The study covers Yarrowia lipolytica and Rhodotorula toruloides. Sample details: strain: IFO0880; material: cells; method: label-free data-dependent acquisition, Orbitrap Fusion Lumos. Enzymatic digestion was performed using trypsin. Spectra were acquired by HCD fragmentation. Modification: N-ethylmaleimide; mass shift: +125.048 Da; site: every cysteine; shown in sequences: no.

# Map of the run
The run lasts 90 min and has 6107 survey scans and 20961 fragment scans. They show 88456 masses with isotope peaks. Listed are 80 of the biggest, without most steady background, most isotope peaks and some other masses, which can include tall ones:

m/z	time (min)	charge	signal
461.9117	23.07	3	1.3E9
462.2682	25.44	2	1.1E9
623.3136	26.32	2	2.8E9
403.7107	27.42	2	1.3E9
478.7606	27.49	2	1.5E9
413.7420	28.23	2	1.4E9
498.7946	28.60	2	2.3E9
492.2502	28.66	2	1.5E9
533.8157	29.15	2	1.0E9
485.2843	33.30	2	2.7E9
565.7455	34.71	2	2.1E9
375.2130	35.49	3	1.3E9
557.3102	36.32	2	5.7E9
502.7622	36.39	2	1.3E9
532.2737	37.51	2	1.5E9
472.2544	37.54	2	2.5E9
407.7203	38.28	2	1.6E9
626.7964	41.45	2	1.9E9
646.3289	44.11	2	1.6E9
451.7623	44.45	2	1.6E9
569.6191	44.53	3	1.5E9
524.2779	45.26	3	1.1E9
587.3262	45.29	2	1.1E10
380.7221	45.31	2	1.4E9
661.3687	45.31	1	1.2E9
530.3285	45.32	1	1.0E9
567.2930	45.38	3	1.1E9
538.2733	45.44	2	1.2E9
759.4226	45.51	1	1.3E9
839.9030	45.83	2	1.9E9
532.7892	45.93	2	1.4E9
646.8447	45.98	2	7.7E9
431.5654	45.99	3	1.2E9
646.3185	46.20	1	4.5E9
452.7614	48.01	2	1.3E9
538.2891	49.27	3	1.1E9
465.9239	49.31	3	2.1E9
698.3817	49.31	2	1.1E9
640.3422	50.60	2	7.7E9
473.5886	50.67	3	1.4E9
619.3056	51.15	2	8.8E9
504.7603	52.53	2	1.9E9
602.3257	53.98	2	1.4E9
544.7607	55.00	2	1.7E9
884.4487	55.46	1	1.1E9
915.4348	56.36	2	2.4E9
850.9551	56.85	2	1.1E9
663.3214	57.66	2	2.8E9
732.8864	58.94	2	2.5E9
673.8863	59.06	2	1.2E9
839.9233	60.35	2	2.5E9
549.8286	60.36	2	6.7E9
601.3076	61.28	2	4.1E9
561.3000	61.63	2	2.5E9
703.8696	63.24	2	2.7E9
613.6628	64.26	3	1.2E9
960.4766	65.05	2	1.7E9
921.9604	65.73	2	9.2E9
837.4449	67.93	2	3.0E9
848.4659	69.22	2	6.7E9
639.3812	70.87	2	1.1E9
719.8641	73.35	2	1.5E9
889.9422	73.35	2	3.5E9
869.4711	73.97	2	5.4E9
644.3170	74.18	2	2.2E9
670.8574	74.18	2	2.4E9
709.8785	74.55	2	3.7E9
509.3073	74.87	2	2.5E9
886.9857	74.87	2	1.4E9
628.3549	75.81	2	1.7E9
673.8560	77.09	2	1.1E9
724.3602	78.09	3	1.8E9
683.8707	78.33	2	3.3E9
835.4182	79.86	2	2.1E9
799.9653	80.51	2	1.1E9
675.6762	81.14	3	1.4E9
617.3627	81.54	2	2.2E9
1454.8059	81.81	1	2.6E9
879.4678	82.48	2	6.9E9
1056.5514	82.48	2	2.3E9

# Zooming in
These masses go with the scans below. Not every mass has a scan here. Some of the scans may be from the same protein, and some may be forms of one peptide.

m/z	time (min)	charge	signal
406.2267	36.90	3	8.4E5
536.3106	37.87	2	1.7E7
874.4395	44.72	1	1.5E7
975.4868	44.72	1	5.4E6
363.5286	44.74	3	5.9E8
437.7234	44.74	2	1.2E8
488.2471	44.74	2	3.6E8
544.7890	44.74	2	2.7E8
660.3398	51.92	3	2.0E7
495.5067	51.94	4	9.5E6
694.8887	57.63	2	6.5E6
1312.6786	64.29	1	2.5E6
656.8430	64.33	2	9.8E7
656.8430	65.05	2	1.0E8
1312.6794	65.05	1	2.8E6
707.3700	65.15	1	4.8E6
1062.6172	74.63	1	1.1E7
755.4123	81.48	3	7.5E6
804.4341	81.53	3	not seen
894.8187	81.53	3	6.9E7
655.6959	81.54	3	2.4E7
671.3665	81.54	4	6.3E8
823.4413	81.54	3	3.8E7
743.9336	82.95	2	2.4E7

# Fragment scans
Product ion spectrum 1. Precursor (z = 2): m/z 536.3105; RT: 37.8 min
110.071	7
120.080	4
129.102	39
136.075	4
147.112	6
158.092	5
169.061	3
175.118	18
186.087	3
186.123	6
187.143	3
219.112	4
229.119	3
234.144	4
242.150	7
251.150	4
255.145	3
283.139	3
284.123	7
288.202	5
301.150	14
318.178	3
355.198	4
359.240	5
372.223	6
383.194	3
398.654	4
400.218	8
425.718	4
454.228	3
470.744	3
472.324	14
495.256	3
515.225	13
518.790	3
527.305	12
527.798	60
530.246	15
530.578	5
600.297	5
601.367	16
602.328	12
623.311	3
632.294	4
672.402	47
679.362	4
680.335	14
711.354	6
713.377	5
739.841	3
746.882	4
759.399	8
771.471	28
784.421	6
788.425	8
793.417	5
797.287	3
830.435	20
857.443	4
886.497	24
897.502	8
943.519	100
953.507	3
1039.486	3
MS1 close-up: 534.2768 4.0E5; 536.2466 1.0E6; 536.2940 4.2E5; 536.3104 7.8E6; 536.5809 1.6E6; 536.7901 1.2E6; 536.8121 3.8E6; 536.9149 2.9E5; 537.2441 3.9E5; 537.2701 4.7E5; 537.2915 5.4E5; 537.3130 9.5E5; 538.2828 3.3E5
Sequence: KGDVAELAIR
Assignment confidence: 99%
Protein: BY PROTMAP: gi|472584788|gb|EMS22363.1| UDP-glucose:glycoprotein glucosyltransferase [Rhodosporidium toruloides NP11] gi|647401077|emb|CDR47046.1| RHTO0S13e05138g1_1 [Rhodosporidium toruloides] (FGENESH: predicted gene_18.98, A0A0K3CW64)
Peak assignments: y1 +R at 175.118, y2 +I at 288.202, y3 +A at 359.240, y4 +L at 472.324, y5 +E at 601.367, y6 +A at 672.402, y7 +V at 771.471, y8 +D at 886.497, y9 +G at 943.519, b2 +KG at 186.123, b3 +D at 301.150, b4 +V at 400.218, b6 +AE at 600.297, b7 +L at 713.377, b8 +A at 784.421, b9 +I at 897.502, y1-NH3 at 158.092, b3-H2O at 283.139, b3-NH3 at 284.123, b4-NH3 at 383.194, b5-NH3 at 454.228, a4 at 372.223, prec-H2O++ at 527.305, prec-NH3++ at 527.798

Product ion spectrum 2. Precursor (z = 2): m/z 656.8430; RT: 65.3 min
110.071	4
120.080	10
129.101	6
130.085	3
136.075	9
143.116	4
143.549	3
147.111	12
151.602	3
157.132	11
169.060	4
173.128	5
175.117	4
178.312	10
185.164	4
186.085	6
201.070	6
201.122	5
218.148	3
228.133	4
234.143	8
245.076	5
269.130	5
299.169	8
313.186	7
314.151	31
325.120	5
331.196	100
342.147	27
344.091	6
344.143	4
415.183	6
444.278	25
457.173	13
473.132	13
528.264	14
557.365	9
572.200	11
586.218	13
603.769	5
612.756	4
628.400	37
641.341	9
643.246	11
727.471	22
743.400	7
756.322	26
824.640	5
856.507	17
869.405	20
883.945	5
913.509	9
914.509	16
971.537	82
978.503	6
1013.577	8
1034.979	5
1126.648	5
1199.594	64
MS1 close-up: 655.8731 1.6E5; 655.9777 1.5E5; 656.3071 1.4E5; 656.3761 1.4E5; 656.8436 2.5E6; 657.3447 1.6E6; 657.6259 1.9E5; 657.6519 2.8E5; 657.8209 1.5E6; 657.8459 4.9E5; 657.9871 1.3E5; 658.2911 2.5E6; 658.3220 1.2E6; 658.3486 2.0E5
Sequence: ICDEVAIIPSK
Assignment confidence: 99%
Protein: 40S ribosomal protein S17 (AAT19DRAFT_13224, A0A2T0ADX7)
Peak assignments: y1 +K at 147.111, y2 +S at 234.143, y3 +P at 331.196, y4 +I at 444.278, y5 +I at 557.365, y6 +A at 628.400, y7 +V at 727.471, y8 +E at 856.507, y9 +D at 971.537, y10 +C at 1199.594, b2 +IC at 342.147, b3 +D at 457.173, b4 +E at 586.218, b6 +VA at 756.322, b7 +I at 869.405, y1-H2O at 129.101, y1-NH3 at 130.085, y3-H2O at 313.186, a2 at 314.151, int DE at 245.076, int CD at 344.091, int DEV at 344.143, int DEVA at 415.183, int CDE at 473.132, int CDEV at 572.200

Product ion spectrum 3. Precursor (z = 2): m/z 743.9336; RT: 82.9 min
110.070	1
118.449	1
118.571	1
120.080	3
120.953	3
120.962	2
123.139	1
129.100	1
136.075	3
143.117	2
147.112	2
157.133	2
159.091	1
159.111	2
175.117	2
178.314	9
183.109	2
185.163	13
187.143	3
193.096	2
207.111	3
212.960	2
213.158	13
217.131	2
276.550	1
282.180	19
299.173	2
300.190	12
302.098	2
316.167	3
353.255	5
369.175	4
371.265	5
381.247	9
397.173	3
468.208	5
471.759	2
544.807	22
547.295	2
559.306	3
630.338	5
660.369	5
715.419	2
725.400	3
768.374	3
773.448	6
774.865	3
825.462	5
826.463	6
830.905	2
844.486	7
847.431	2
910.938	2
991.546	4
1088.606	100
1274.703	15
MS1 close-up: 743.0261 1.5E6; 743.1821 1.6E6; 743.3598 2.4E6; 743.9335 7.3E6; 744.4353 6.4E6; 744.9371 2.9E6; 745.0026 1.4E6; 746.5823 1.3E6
Sequence: LVSVPFALTGEVVR
Assignment confidence: 99%
Protein: Large ribosomal subunit protein eL42 (FGENESH: predicted gene_12.275, A0A0K3CKR0)
Peak assignments: y1 +R at 175.117, y6 at 660.369, y7 +L at 773.448, y8 +A at 844.486, y9 +F at 991.546, y10 +P at 1088.606, y10++ at 544.807, y12 +SV at 1274.703, b2 +LV at 213.158, b3 +S at 300.190, y8-H2O at 826.463, b3-H2O at 282.180, b4-H2O at 381.247, a2 at 185.163, int PFA at 316.167, imm. F at 120.080

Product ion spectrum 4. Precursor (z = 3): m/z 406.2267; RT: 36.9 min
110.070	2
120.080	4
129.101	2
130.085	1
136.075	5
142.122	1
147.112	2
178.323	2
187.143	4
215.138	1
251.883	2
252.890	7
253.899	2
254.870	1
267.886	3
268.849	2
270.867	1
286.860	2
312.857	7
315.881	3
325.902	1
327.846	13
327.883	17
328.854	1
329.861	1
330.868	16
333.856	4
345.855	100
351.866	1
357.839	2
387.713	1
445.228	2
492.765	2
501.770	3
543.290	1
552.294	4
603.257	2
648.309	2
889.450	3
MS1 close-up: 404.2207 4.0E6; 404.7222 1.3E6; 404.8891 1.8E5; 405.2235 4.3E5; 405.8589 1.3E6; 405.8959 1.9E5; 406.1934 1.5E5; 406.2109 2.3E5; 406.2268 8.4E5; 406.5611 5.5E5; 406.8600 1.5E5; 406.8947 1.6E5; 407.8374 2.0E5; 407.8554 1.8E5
Sequence: LTLDFHTNKK
Assignment confidence: 90%
Protein: 40S ribosomal protein S17 (AAT19DRAFT_13224, A0A2T0ADX7)
Peak assignments: y1 +K at 147.112, y6++ at 387.713, y7 +D at 889.450, y7++ at 445.228, y8++ +L at 501.770, y9++ +T at 552.294, b2 +LT at 215.138, y1-H2O at 129.101, y1-NH3 at 130.085, y8-H2O++ at 492.765, y9-H2O++ at 543.290, a2 at 187.143, imm. H at 110.070, imm. F at 120.080

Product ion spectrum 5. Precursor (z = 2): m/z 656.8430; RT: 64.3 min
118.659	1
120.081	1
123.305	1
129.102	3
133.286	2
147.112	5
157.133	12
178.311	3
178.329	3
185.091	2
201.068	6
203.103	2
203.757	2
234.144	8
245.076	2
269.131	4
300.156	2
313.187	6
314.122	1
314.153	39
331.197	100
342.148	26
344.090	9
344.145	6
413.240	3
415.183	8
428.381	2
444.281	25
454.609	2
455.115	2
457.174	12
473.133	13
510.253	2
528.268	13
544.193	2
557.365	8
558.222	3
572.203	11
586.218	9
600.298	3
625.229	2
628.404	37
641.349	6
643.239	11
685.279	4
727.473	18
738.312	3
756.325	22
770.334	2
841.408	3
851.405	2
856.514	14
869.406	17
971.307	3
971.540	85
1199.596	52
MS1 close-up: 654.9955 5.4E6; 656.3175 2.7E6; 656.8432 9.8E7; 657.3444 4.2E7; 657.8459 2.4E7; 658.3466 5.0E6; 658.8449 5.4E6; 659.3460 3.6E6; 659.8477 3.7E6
Same precursor as scan 2. Recurring here: scan 2's y3, y4, y5, y6, y7, y8, y9 and y10.
Sequence: ICDEVAIIPSK
Assignment confidence: 99%
Protein: 40S ribosomal protein S17 (AAT19DRAFT_13224, A0A2T0ADX7)
Peak assignments: y1 +K at 147.112, y2 +S at 234.144, y3 +P at 331.197, y4 +I at 444.281, y5 +I at 557.365, y6 +A at 628.404, y7 +V at 727.473, y8 +E at 856.514, y9 +D at 971.540, y10 +C at 1199.596, y10++ at 600.298, b2 +IC at 342.148, b3 +D at 457.174, b4 +E at 586.218, b5 +V at 685.279, b6 +A at 756.325, b7 +I at 869.406, y1-H2O at 129.102, y3-H2O at 313.187, b6-H2O at 738.312, a2 at 314.153, a4 at 558.222, a7 at 841.408, int PS at 185.091, int DE at 245.076, int EVA at 300.156, int CD at 344.090, int DEV at 344.145, int EVAI at 413.240, int DEVA at 415.183, int CDE at 473.133, int CDEV at 572.203

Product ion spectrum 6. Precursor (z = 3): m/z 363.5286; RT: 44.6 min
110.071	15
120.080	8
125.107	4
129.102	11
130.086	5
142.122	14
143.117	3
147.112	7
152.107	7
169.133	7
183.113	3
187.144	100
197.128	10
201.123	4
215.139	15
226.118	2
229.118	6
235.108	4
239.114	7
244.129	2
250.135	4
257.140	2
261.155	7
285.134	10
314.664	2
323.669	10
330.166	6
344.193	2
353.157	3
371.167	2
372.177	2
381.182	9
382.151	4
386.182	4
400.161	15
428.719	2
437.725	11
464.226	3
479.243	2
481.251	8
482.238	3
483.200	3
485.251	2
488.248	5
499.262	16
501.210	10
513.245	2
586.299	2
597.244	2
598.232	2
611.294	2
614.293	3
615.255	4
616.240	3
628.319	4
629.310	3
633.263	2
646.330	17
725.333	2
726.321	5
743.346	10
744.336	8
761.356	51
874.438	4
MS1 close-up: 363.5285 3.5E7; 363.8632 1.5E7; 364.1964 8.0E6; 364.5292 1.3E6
Relative to scan 4, this peptide measures about 128.09 Da lighter. Shared peaks include scan 4's b2 and y1. Moved by the same mass, divided by the ion's charge: that scan's y6++ to 323.669 (y5++ here), y7 to 761.356 (y6 here), y7++ to 381.182 (y6++ here), y8++ to 437.725 (y7++ here), y9++ to 488.248 (y8++ here).
Sequence: LTLDFHTNK
Assignment confidence: 99%
Protein: 40S ribosomal protein S17 (AAT19DRAFT_13224, A0A2T0ADX7)
Peak assignments: y1 +K at 147.112, y2 +N at 261.155, y4 +HT at 499.262, y4++ at 250.135, y5 +F at 646.330, y5++ at 323.669, y6 +D at 761.356, y6++ at 381.182, y7 +L at 874.438, y7++ at 437.725, y8++ +T at 488.248, b2 +LT at 215.139, y1-H2O at 129.102, y1-NH3 at 130.086, y2-NH3 at 244.129, y3-H2O at 344.193, y4-H2O at 481.251, y4-NH3 at 482.238, y5-H2O at 628.319, y5-H2O++ at 314.664, y6-H2O at 743.346, y6-NH3 at 744.336, y6-H2O++ at 372.177, y7-H2O++ at 428.719, y8-H2O++ at 479.243, b2-H2O at 197.128, a2 at 187.144, int LD-CO at 201.123, int LD at 229.118, int HT at 239.114, int FH-CO at 257.140, int FH at 285.134, int TLD at 330.166, int HTN at 353.157, int FHT at 386.182, int DFH at 400.161, int DFHT at 501.210, int LDFH at 513.245, imm. H at 110.071, imm. F at 120.080

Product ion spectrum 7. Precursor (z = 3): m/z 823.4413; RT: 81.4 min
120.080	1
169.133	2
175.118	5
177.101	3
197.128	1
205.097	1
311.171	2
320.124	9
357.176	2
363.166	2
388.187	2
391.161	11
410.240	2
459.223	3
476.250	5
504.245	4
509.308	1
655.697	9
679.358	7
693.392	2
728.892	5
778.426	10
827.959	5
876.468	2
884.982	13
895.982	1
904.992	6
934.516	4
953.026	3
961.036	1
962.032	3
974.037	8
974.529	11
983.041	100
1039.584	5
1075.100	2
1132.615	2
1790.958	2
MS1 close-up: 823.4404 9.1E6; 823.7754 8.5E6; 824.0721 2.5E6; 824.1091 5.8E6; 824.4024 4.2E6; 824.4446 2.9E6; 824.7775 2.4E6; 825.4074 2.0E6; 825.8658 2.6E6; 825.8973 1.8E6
Sequence: GFDALPVNVVVPQTFNERPGRR
Assignment confidence: 99%
Protein: 40S ribosomal protein S17 (AAT19DRAFT_13224, A0A2T0ADX7)
Peak assignments: y1 +R at 175.118, y11++ at 679.358, y12++ +V at 728.892, y13++ +V at 778.426, y14++ +V at 827.959, y15++ +N at 884.982, y16++ +V at 934.516, y17++ +P at 983.041, y18++ +L at 1039.584, y19++ +A at 1075.100, b2 +GF at 205.097, b3 +D at 320.124, b4 +A at 391.161, b5 +L at 504.245, y15-NH3++ at 876.468, y17-H2O++ at 974.037, y17-NH3++ at 974.529, a2 at 177.101, a4 at 363.166, a5 at 476.250, int PV-CO at 169.133, int PV at 197.128, int PVN at 311.171, int PVNV at 410.240, int PVNVV at 509.308, imm. F at 120.080

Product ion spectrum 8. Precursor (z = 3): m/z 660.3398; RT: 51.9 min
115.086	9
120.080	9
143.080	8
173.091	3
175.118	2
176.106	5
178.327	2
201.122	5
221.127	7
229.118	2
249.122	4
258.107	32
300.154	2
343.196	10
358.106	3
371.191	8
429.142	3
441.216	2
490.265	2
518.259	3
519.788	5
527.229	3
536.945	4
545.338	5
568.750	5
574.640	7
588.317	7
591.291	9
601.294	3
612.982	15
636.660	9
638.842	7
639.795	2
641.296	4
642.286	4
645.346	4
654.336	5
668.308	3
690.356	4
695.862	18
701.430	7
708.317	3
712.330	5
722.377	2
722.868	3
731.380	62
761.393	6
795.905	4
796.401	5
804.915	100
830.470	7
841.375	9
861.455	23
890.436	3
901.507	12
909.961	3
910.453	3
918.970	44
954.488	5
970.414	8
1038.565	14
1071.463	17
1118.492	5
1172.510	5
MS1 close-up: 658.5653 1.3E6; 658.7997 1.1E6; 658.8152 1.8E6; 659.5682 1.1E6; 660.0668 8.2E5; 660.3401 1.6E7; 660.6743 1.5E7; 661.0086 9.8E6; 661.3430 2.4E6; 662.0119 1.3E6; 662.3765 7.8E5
Sequence: AADLFANTHHAEGVAVLSR
Assignment confidence: 99%
Protein: Large ribosomal subunit protein eL42 (FGENESH: predicted gene_12.275, A0A0K3CKR0)
Peak assignments: y1 +R at 175.118, y5 at 545.338, y7 +GV at 701.430, y8 +E at 830.470, y9 +A at 901.507, y10 +H at 1038.565, y10++ at 519.788, y11++ +H at 588.317, y12++ +T at 638.842, y13++ +N at 695.862, y14++ +A at 731.380, y15++ +F at 804.915, y16++ +L at 861.455, y16+++ at 574.640, y17++ +D at 918.970, y17+++ at 612.982, y18++ +A at 954.488, y18+++ at 636.660, b2 +AA at 143.080, b3 +D at 258.107, b4 +L at 371.191, b5 +F at 518.259, b12++ at 639.795, b13++ +G at 668.308, y14-H2O++ at 722.377, y14-NH3++ at 722.868, y15-H2O++ at 795.905, y15-NH3++ at 796.401, y17-H2O++ at 909.961, y17-NH3++ at 910.453, a2 at 115.086, a4 at 343.196, a5 at 490.265, prec-H2O+++ at 654.336, int LS at 201.122, int DL at 229.118, int ADL at 300.154, imm. F at 120.080

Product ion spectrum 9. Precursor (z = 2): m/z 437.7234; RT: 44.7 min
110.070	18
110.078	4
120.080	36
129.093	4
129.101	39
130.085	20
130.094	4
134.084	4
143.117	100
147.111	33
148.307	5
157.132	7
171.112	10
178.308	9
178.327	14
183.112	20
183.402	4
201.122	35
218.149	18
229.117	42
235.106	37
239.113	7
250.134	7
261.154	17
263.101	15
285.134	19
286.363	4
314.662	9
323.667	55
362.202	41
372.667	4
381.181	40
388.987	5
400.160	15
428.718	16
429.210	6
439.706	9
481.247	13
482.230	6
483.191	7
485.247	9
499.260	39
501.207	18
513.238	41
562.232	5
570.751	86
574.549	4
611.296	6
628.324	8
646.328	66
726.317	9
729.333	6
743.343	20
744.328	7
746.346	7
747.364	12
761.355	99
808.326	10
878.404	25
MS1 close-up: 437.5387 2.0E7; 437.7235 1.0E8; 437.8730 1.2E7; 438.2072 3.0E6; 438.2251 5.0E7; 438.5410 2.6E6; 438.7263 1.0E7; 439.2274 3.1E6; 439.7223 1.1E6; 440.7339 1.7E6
Compared with scan 6, this peptide measures about 214.13 Da lighter. The two peak together, so the shorter may have broken off the longer in the ion source. The peaks in common include scan 6's y1, y2, y4, y4++, y5, y5++, y6 and y6++.
Sequence: LDFHTNK
Assignment confidence: 99%
Protein: 40S ribosomal protein S17 (AAT19DRAFT_13224, A0A2T0ADX7)
Peak assignments: y1 +K at 147.111, y2 +N at 261.154, y3 +T at 362.202, y4 +H at 499.260, y4++ at 250.134, y5 +F at 646.328, y5++ at 323.667, y6 +D at 761.355, y6++ at 381.181, b2 +LD at 229.117, b4 +FH at 513.238, y1-H2O at 129.101, y1-NH3 at 130.085, y4-H2O at 481.247, y4-NH3 at 482.230, y5-H2O at 628.324, y5-H2O++ at 314.662, y6-H2O at 743.343, y6-NH3 at 744.328, y6-NH3++ at 372.667, a2 at 201.122, a4 at 485.247, prec-H2O++ at 428.718, prec-NH3++ at 429.210, int DF-CO at 235.106, int HT at 239.113, int DF at 263.101, int FH at 285.134, int DFH at 400.160, int DFHT at 501.207, imm. H at 110.070, imm. F at 120.080

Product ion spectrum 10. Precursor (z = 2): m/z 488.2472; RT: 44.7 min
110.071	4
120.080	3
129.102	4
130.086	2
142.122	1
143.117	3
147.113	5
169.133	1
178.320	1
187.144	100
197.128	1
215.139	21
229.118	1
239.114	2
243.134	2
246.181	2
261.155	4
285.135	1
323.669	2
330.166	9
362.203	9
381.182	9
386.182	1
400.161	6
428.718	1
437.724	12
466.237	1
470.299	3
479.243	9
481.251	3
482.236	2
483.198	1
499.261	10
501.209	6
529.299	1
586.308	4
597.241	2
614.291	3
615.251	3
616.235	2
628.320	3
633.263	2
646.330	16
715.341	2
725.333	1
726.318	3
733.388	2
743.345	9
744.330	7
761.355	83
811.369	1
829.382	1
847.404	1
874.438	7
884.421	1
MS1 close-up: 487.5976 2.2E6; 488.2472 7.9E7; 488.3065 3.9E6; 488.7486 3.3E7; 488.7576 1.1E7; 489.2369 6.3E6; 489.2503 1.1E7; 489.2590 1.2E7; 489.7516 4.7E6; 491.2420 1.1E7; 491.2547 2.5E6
Compared with scan 9, the neutral mass is about 101.05 Da heavier. The two peak together, so the shorter may have broken off the longer in the ion source. The peaks in common include scan 9's y1, y2, y3, y4, y5, y5++, y6 and y6++. Shifted by that mass: scan 9's b2 to 330.166 (b3 here), b4 to 614.291 (b5 here).
Sequence: TLDFHTNK
Assignment confidence: 99%
Protein: 40S ribosomal protein S17 (AAT19DRAFT_13224, A0A2T0ADX7)
Peak assignments: y1 +K at 147.113, y2 +N at 261.155, y3 +T at 362.203, y4 +H at 499.261, y5 +F at 646.330, y5++ at 323.669, y6 +D at 761.355, y6++ at 381.182, y7 +L at 874.438, y7++ at 437.724, b2 +TL at 215.139, b3 +D at 330.166, b5 +FH at 614.291, b6 +T at 715.341, b7 +N at 829.382, y1-H2O at 129.102, y1-NH3 at 130.086, y4-H2O at 481.251, y4-NH3 at 482.236, y5-H2O at 628.320, y6-H2O at 743.345, y6-NH3 at 744.330, y7-H2O++ at 428.718, b2-H2O at 197.128, b7-H2O at 811.369, a2 at 187.144, prec-H2O++ at 479.243, int LD at 229.118, int HT at 239.114, int FH at 285.135, int FHT at 386.182, int DFH at 400.161, int DFHT at 501.209, imm. H at 110.071, imm. F at 120.080

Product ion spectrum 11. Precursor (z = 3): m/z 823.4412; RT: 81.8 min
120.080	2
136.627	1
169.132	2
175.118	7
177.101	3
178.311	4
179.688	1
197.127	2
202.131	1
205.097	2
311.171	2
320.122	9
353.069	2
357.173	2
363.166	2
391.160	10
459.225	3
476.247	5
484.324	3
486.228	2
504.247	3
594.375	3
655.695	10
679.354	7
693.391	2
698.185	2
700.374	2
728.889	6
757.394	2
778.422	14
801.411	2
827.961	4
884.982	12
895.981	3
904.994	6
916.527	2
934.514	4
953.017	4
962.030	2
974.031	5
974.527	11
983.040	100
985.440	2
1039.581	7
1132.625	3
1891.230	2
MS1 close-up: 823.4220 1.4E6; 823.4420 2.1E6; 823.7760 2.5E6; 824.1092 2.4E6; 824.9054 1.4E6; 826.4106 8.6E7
Same precursor as scan 7 and at about the same time. The peaks in common include scan 7's y11++, y12++, y13++, y14++, y15++, y16++, y17++ and y18++.
Sequence: GFDALPVNVVVPQTFNERPGRR
Assignment confidence: 99%
Protein: 40S ribosomal protein S17 (AAT19DRAFT_13224, A0A2T0ADX7)
Peak assignments: y1 +R at 175.118, y11++ at 679.354, y12++ +V at 728.889, y13++ +V at 778.422, y14++ +V at 827.961, y15++ +N at 884.982, y16++ +V at 934.514, y17++ +P at 983.040, y18++ +L at 1039.581, y20++ +DA at 1132.625, b2 +GF at 205.097, b3 +D at 320.122, b4 +A at 391.160, b5 +L at 504.247, b7 +PV at 700.374, y17-H2O++ at 974.031, y17-NH3++ at 974.527, b5-H2O at 486.228, a2 at 177.101, a4 at 363.166, a5 at 476.247, int PV-CO at 169.132, int PV at 197.127, int PVN at 311.171, imm. F at 120.080

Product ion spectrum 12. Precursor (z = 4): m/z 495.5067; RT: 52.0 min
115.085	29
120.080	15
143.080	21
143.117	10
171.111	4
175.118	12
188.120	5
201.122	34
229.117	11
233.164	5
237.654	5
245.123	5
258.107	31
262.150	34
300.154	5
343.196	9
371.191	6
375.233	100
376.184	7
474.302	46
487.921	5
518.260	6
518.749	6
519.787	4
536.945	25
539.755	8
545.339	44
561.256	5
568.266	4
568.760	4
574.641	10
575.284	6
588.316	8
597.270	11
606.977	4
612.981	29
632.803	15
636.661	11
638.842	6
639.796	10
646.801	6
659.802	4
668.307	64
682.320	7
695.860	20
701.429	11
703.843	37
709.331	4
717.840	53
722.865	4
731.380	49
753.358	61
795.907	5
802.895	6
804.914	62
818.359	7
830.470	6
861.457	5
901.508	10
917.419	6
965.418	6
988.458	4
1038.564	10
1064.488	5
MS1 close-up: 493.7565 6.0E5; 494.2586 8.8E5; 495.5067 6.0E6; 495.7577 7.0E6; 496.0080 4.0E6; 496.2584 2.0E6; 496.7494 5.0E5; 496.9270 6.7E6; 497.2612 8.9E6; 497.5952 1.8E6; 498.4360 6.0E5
The same neutral mass as scan 8, in a different charge state and at about the same time. The peaks in common include scan 8's y12++, y13++, y14++, y15++, y16++, y16+++, y17+++ and y18+++.
Sequence: AADLFANTHHAEGVAVLSR
Assignment confidence: 99%
Protein: Large ribosomal subunit protein eL42 (FGENESH: predicted gene_12.275, A0A0K3CKR0)
Peak assignments: y1 +R at 175.118, y2 +S at 262.150, y3 +L at 375.233, y3++ at 188.120, y4 +V at 474.302, y4++ at 237.654, y5 +A at 545.339, y7 +GV at 701.429, y8 +E at 830.470, y9 +A at 901.508, y10 +H at 1038.564, y10++ at 519.787, y11++ +H at 588.316, y12++ +T at 638.842, y13++ +N at 695.860, y14++ +A at 731.380, y14+++ at 487.921, y15++ +F at 804.914, y15+++ at 536.945, y16++ +L at 861.457, y16+++ at 574.641, y17+++ +D at 612.981, y18+++ +A at 636.661, b2 +AA at 143.080, b3 +D at 258.107, b4 +L at 371.191, b5 +F at 518.260, b10++ at 539.755, b12++ +AE at 639.796, b13++ +G at 668.307, b14++ +V at 717.840, b15++ +A at 753.358, b16++ +V at 802.895, y2-NH3 at 245.123, y14-NH3++ at 722.865, y15-H2O++ at 795.907, b14-NH3++ at 709.331, a2 at 115.085, a4 at 343.196, int VA-CO at 143.117, int VA at 171.111, int LS at 201.122, int DL at 229.117, int ADL at 300.154, int DLF at 376.184, imm. F at 120.080

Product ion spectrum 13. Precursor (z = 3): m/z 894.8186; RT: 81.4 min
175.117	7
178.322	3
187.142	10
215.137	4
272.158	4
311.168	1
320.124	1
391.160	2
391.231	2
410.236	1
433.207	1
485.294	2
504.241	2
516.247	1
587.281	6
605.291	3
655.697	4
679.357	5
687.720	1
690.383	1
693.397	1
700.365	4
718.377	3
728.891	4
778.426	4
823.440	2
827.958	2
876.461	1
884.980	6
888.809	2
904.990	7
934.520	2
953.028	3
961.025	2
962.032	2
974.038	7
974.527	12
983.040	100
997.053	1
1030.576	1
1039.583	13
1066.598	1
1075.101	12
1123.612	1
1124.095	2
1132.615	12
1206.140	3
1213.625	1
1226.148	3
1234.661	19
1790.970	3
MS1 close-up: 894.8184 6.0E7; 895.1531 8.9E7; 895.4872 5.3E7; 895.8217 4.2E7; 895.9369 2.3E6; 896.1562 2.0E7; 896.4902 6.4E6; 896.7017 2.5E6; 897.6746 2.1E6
Against scan 7, this peptide measures about 214.13 Da heavier. The two peak together, so the shorter may have broken off the longer in the ion source. Recurring here: that scan's y12++, y13++, y14++, y15++, y16++, y17++, y18++ and y19++. Moved by the same mass: scan 7's b4 to 605.291 (b6 here), b5 to 718.377 (b7 here).
Sequence: TLGFDALPVNVVVPQTFNERPGRR
Assignment confidence: 99%
Protein: 40S ribosomal protein S17 (AAT19DRAFT_13224, A0A2T0ADX7)
Peak assignments: y1 +R at 175.117, y4 +PGR at 485.294, y11++ at 679.357, y12++ +V at 728.891, y13++ +V at 778.426, y14++ +V at 827.958, y15++ +N at 884.980, y16++ +V at 934.520, y17++ +P at 983.040, y18++ +L at 1039.583, y19++ +A at 1075.101, y21++ +FD at 1206.140, y22++ +G at 1234.661, y22+++ at 823.440, b2 +TL at 215.137, b3 +G at 272.158, b6 +FDA at 605.291, b7 +L at 718.377, y15-NH3++ at 876.461, y17-H2O++ at 974.038, y17-NH3++ at 974.527, y18-H2O++ at 1030.576, y20-H2O++ at 1123.612, y20-NH3++ at 1124.095, y22-NH3++ at 1226.148, b5-H2O at 516.247, b6-H2O at 587.281, b7-H2O at 700.365, a2 at 187.142, a7 at 690.383, prec-H2O+++ at 888.809, int GFD at 320.124, int FNE at 391.160, int PVNV at 410.236, int LGFD at 433.207

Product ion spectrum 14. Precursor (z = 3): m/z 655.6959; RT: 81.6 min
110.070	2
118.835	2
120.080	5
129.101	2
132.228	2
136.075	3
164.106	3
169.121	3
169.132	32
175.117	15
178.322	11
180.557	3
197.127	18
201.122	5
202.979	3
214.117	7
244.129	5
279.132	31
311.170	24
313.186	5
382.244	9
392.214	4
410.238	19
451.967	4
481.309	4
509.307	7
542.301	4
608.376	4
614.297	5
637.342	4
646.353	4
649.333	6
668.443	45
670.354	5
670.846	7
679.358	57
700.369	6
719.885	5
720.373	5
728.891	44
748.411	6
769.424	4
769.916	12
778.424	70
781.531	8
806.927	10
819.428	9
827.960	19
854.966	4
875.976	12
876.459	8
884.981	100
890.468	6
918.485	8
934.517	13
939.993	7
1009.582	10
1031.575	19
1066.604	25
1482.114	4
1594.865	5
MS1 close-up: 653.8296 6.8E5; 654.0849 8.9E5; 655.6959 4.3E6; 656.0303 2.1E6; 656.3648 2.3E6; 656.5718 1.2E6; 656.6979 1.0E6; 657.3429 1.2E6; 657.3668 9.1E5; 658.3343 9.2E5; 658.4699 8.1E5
Compared with scan 11, the neutral mass is about 503.24 Da lighter. Recurring here: scan 11's y1, y11++, y12++, y13++, y14++ and y15++.
Sequence: PVNVVVPQTFNERPGRR
Assignment confidence: 90%
Protein: 40S ribosomal protein S17 (AAT19DRAFT_13224, A0A2T0ADX7)
Peak assignments: y1 +R at 175.117, y11++ at 679.358, y12++ +V at 728.891, y13++ +V at 778.424, y14++ +V at 827.960, y15++ +N at 884.981, b2 +PV at 197.127, b3 +N at 311.170, b4 +V at 410.238, b5 +V at 509.307, b6 +V at 608.376, y11-H2O++ at 670.354, y11-NH3++ at 670.846, y12-H2O++ at 719.885, y12-NH3++ at 720.373, y13-H2O++ at 769.424, y13-NH3++ at 769.916, y15-H2O++ at 875.976, y15-NH3++ at 876.459, a2 at 169.132, a4 at 382.244, a5 at 481.309, int VN at 214.117, int VNV at 313.186, imm. F at 120.080

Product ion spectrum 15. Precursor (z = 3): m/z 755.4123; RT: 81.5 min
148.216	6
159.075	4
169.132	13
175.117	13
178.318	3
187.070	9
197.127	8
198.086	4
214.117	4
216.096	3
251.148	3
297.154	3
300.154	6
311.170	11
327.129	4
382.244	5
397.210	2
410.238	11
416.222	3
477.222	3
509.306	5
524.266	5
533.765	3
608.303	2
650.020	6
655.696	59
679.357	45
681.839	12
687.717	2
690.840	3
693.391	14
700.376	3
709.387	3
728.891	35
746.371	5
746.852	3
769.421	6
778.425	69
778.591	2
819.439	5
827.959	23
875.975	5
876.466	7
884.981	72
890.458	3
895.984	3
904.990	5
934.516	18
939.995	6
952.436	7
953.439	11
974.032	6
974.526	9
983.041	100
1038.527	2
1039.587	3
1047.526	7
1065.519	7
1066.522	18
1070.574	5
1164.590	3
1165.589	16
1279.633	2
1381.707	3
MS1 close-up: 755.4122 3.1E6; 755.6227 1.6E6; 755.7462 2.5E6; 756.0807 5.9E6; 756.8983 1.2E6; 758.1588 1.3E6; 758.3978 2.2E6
Relative to scan 11, this peptide measures about 204.09 Da lighter. Shared peaks include that scan's y11++, y12++, y13++, y14++, y15++, y16++, y17++ and y18++. Moved by the same mass: that scan's b4 to 187.070 (b2 here), b5 to 300.154 (b3 here).
Sequence: DALPVNVVVPQTFNERPGRR
Assignment confidence: 99%
Protein: 40S ribosomal protein S17 (AAT19DRAFT_13224, A0A2T0ADX7)
Peak assignments: y1 +R at 175.117, y11++ at 679.357, y12++ +V at 728.891, y13++ +V at 778.425, y14++ +V at 827.959, y15++ +N at 884.981, y16++ +V at 934.516, y17++ +P at 983.041, y17+++ at 655.696, y18++ +L at 1039.587, y18+++ at 693.391, b2 +DA at 187.070, b3 +L at 300.154, b4 +P at 397.210, b7 +VNV at 709.387, y13-H2O++ at 769.421, y14-NH3++ at 819.439, y15-H2O++ at 875.975, y15-NH3++ at 876.466, y17-H2O++ at 974.032, y17-NH3++ at 974.526, a2 at 159.075, int PV-CO at 169.132, int PV at 197.127, int VN at 214.117, int PVN at 311.170, int PVNV at 410.238, int PVNVV at 509.306

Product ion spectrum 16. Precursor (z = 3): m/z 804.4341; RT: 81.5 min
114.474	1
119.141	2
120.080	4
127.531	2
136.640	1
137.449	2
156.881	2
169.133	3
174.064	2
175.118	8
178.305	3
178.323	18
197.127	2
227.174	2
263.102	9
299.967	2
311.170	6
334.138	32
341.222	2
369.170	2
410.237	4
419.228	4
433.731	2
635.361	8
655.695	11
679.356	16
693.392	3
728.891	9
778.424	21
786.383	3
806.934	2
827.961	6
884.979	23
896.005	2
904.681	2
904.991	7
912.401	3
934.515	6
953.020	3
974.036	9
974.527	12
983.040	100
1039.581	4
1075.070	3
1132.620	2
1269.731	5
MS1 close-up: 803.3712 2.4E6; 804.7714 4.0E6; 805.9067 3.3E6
Relative to scan 11, this peptide measures about 57.02 Da lighter. Shared peaks include scan 11's y12++, y13++, y14++, y15++, y16++, y17++, y18++ and y20++. Shifted by that mass: scan 11's b3 to 263.102 (b2 here), b4 to 334.138 (b3 here).
Sequence: FDALPVNVVVPQTFNERPGRR
Assignment confidence: 99%
Protein: 40S ribosomal protein S17 (AAT19DRAFT_13224, A0A2T0ADX7)
Peak assignments: y1 +R at 175.118, y11++ at 679.356, y12++ +V at 728.891, y13++ +V at 778.424, y14++ +V at 827.961, y15++ +N at 884.979, y16++ +V at 934.515, y17++ +P at 983.040, y18++ +L at 1039.581, y18+++ at 693.392, y20++ +DA at 1132.620, b2 +FD at 263.102, b3 +A at 334.138, y17-H2O++ at 974.036, y17-NH3++ at 974.527, int PV-CO at 169.133, int PV at 197.127, int PVN at 311.170, int PVNV at 410.237, imm. F at 120.080

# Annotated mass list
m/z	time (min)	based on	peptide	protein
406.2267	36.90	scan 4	LTLDFHTNKK	40S ribosomal protein S17 (A0A2T0ADX7)
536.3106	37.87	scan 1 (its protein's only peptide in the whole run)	KGDVAELAIR	BY PROTMAP: gi|472584788|gb|EMS22363.1| UDP-glucose:glycoprotein glucosyltransferase [Rhodosporidium toruloides NP11] gi|647401077|emb|CDR47046.1| RHTO0S13e05138g1_1 [Rhodosporidium toruloides] (A0A0K3CW64) (rests on one peptide)
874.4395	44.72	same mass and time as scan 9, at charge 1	LDFHTNK	40S ribosomal protein S17 (A0A2T0ADX7)
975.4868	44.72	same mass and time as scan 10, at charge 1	TLDFHTNK	40S ribosomal protein S17 (A0A2T0ADX7)
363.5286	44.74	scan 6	LTLDFHTNK	40S ribosomal protein S17 (A0A2T0ADX7)
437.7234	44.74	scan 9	LDFHTNK	40S ribosomal protein S17 (A0A2T0ADX7)
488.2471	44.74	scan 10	TLDFHTNK	40S ribosomal protein S17 (A0A2T0ADX7)
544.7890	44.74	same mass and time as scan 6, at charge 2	LTLDFHTNK	40S ribosomal protein S17 (A0A2T0ADX7)
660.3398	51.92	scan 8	AADLFANTHHAEGVAVLSR	Large ribosomal subunit protein eL42 (A0A0K3CKR0)
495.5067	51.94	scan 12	AADLFANTHHAEGVAVLSR	Large ribosomal subunit protein eL42 (A0A0K3CKR0)
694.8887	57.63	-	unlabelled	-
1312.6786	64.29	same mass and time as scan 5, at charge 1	ICDEVAIIPSK	40S ribosomal protein S17 (A0A2T0ADX7)
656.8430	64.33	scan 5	ICDEVAIIPSK	40S ribosomal protein S17 (A0A2T0ADX7)
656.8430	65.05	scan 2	ICDEVAIIPSK	40S ribosomal protein S17 (A0A2T0ADX7)
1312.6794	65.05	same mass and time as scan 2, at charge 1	ICDEVAIIPSK	40S ribosomal protein S17 (A0A2T0ADX7)
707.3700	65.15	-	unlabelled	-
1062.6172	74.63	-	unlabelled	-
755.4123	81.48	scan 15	DALPVNVVVPQTFNERPGRR	40S ribosomal protein S17 (A0A2T0ADX7)
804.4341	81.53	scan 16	FDALPVNVVVPQTFNERPGRR	40S ribosomal protein S17 (A0A2T0ADX7)
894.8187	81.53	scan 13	TLGFDALPVNVVVPQTFNERPGRR	40S ribosomal protein S17 (A0A2T0ADX7)
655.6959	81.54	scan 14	PVNVVVPQTFNERPGRR	40S ribosomal protein S17 (A0A2T0ADX7)
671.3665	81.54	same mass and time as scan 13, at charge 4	TLGFDALPVNVVVPQTFNERPGRR	40S ribosomal protein S17 (A0A2T0ADX7)
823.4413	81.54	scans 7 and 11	GFDALPVNVVVPQTFNERPGRR	40S ribosomal protein S17 (A0A2T0ADX7)
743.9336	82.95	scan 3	LVSVPFALTGEVVR	Large ribosomal subunit protein eL42 (A0A0K3CKR0)

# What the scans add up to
- Scans 2, 4, 5, 6, 7, 9, 10, 11, 13, 14, 15 and 16: 10 peptides of 40S ribosomal protein S17 (AAT19DRAFT_13224, A0A2T0ADX7). These scans cover residues 90-110 and 176-199 of its 209 residues.
- Scans 3, 8 and 12: 2 peptides of Large ribosomal subunit protein eL42 (FGENESH: predicted gene_12.275, A0A0K3CKR0). These scans cover residues 347-360 and 778-796 of its 798 residues.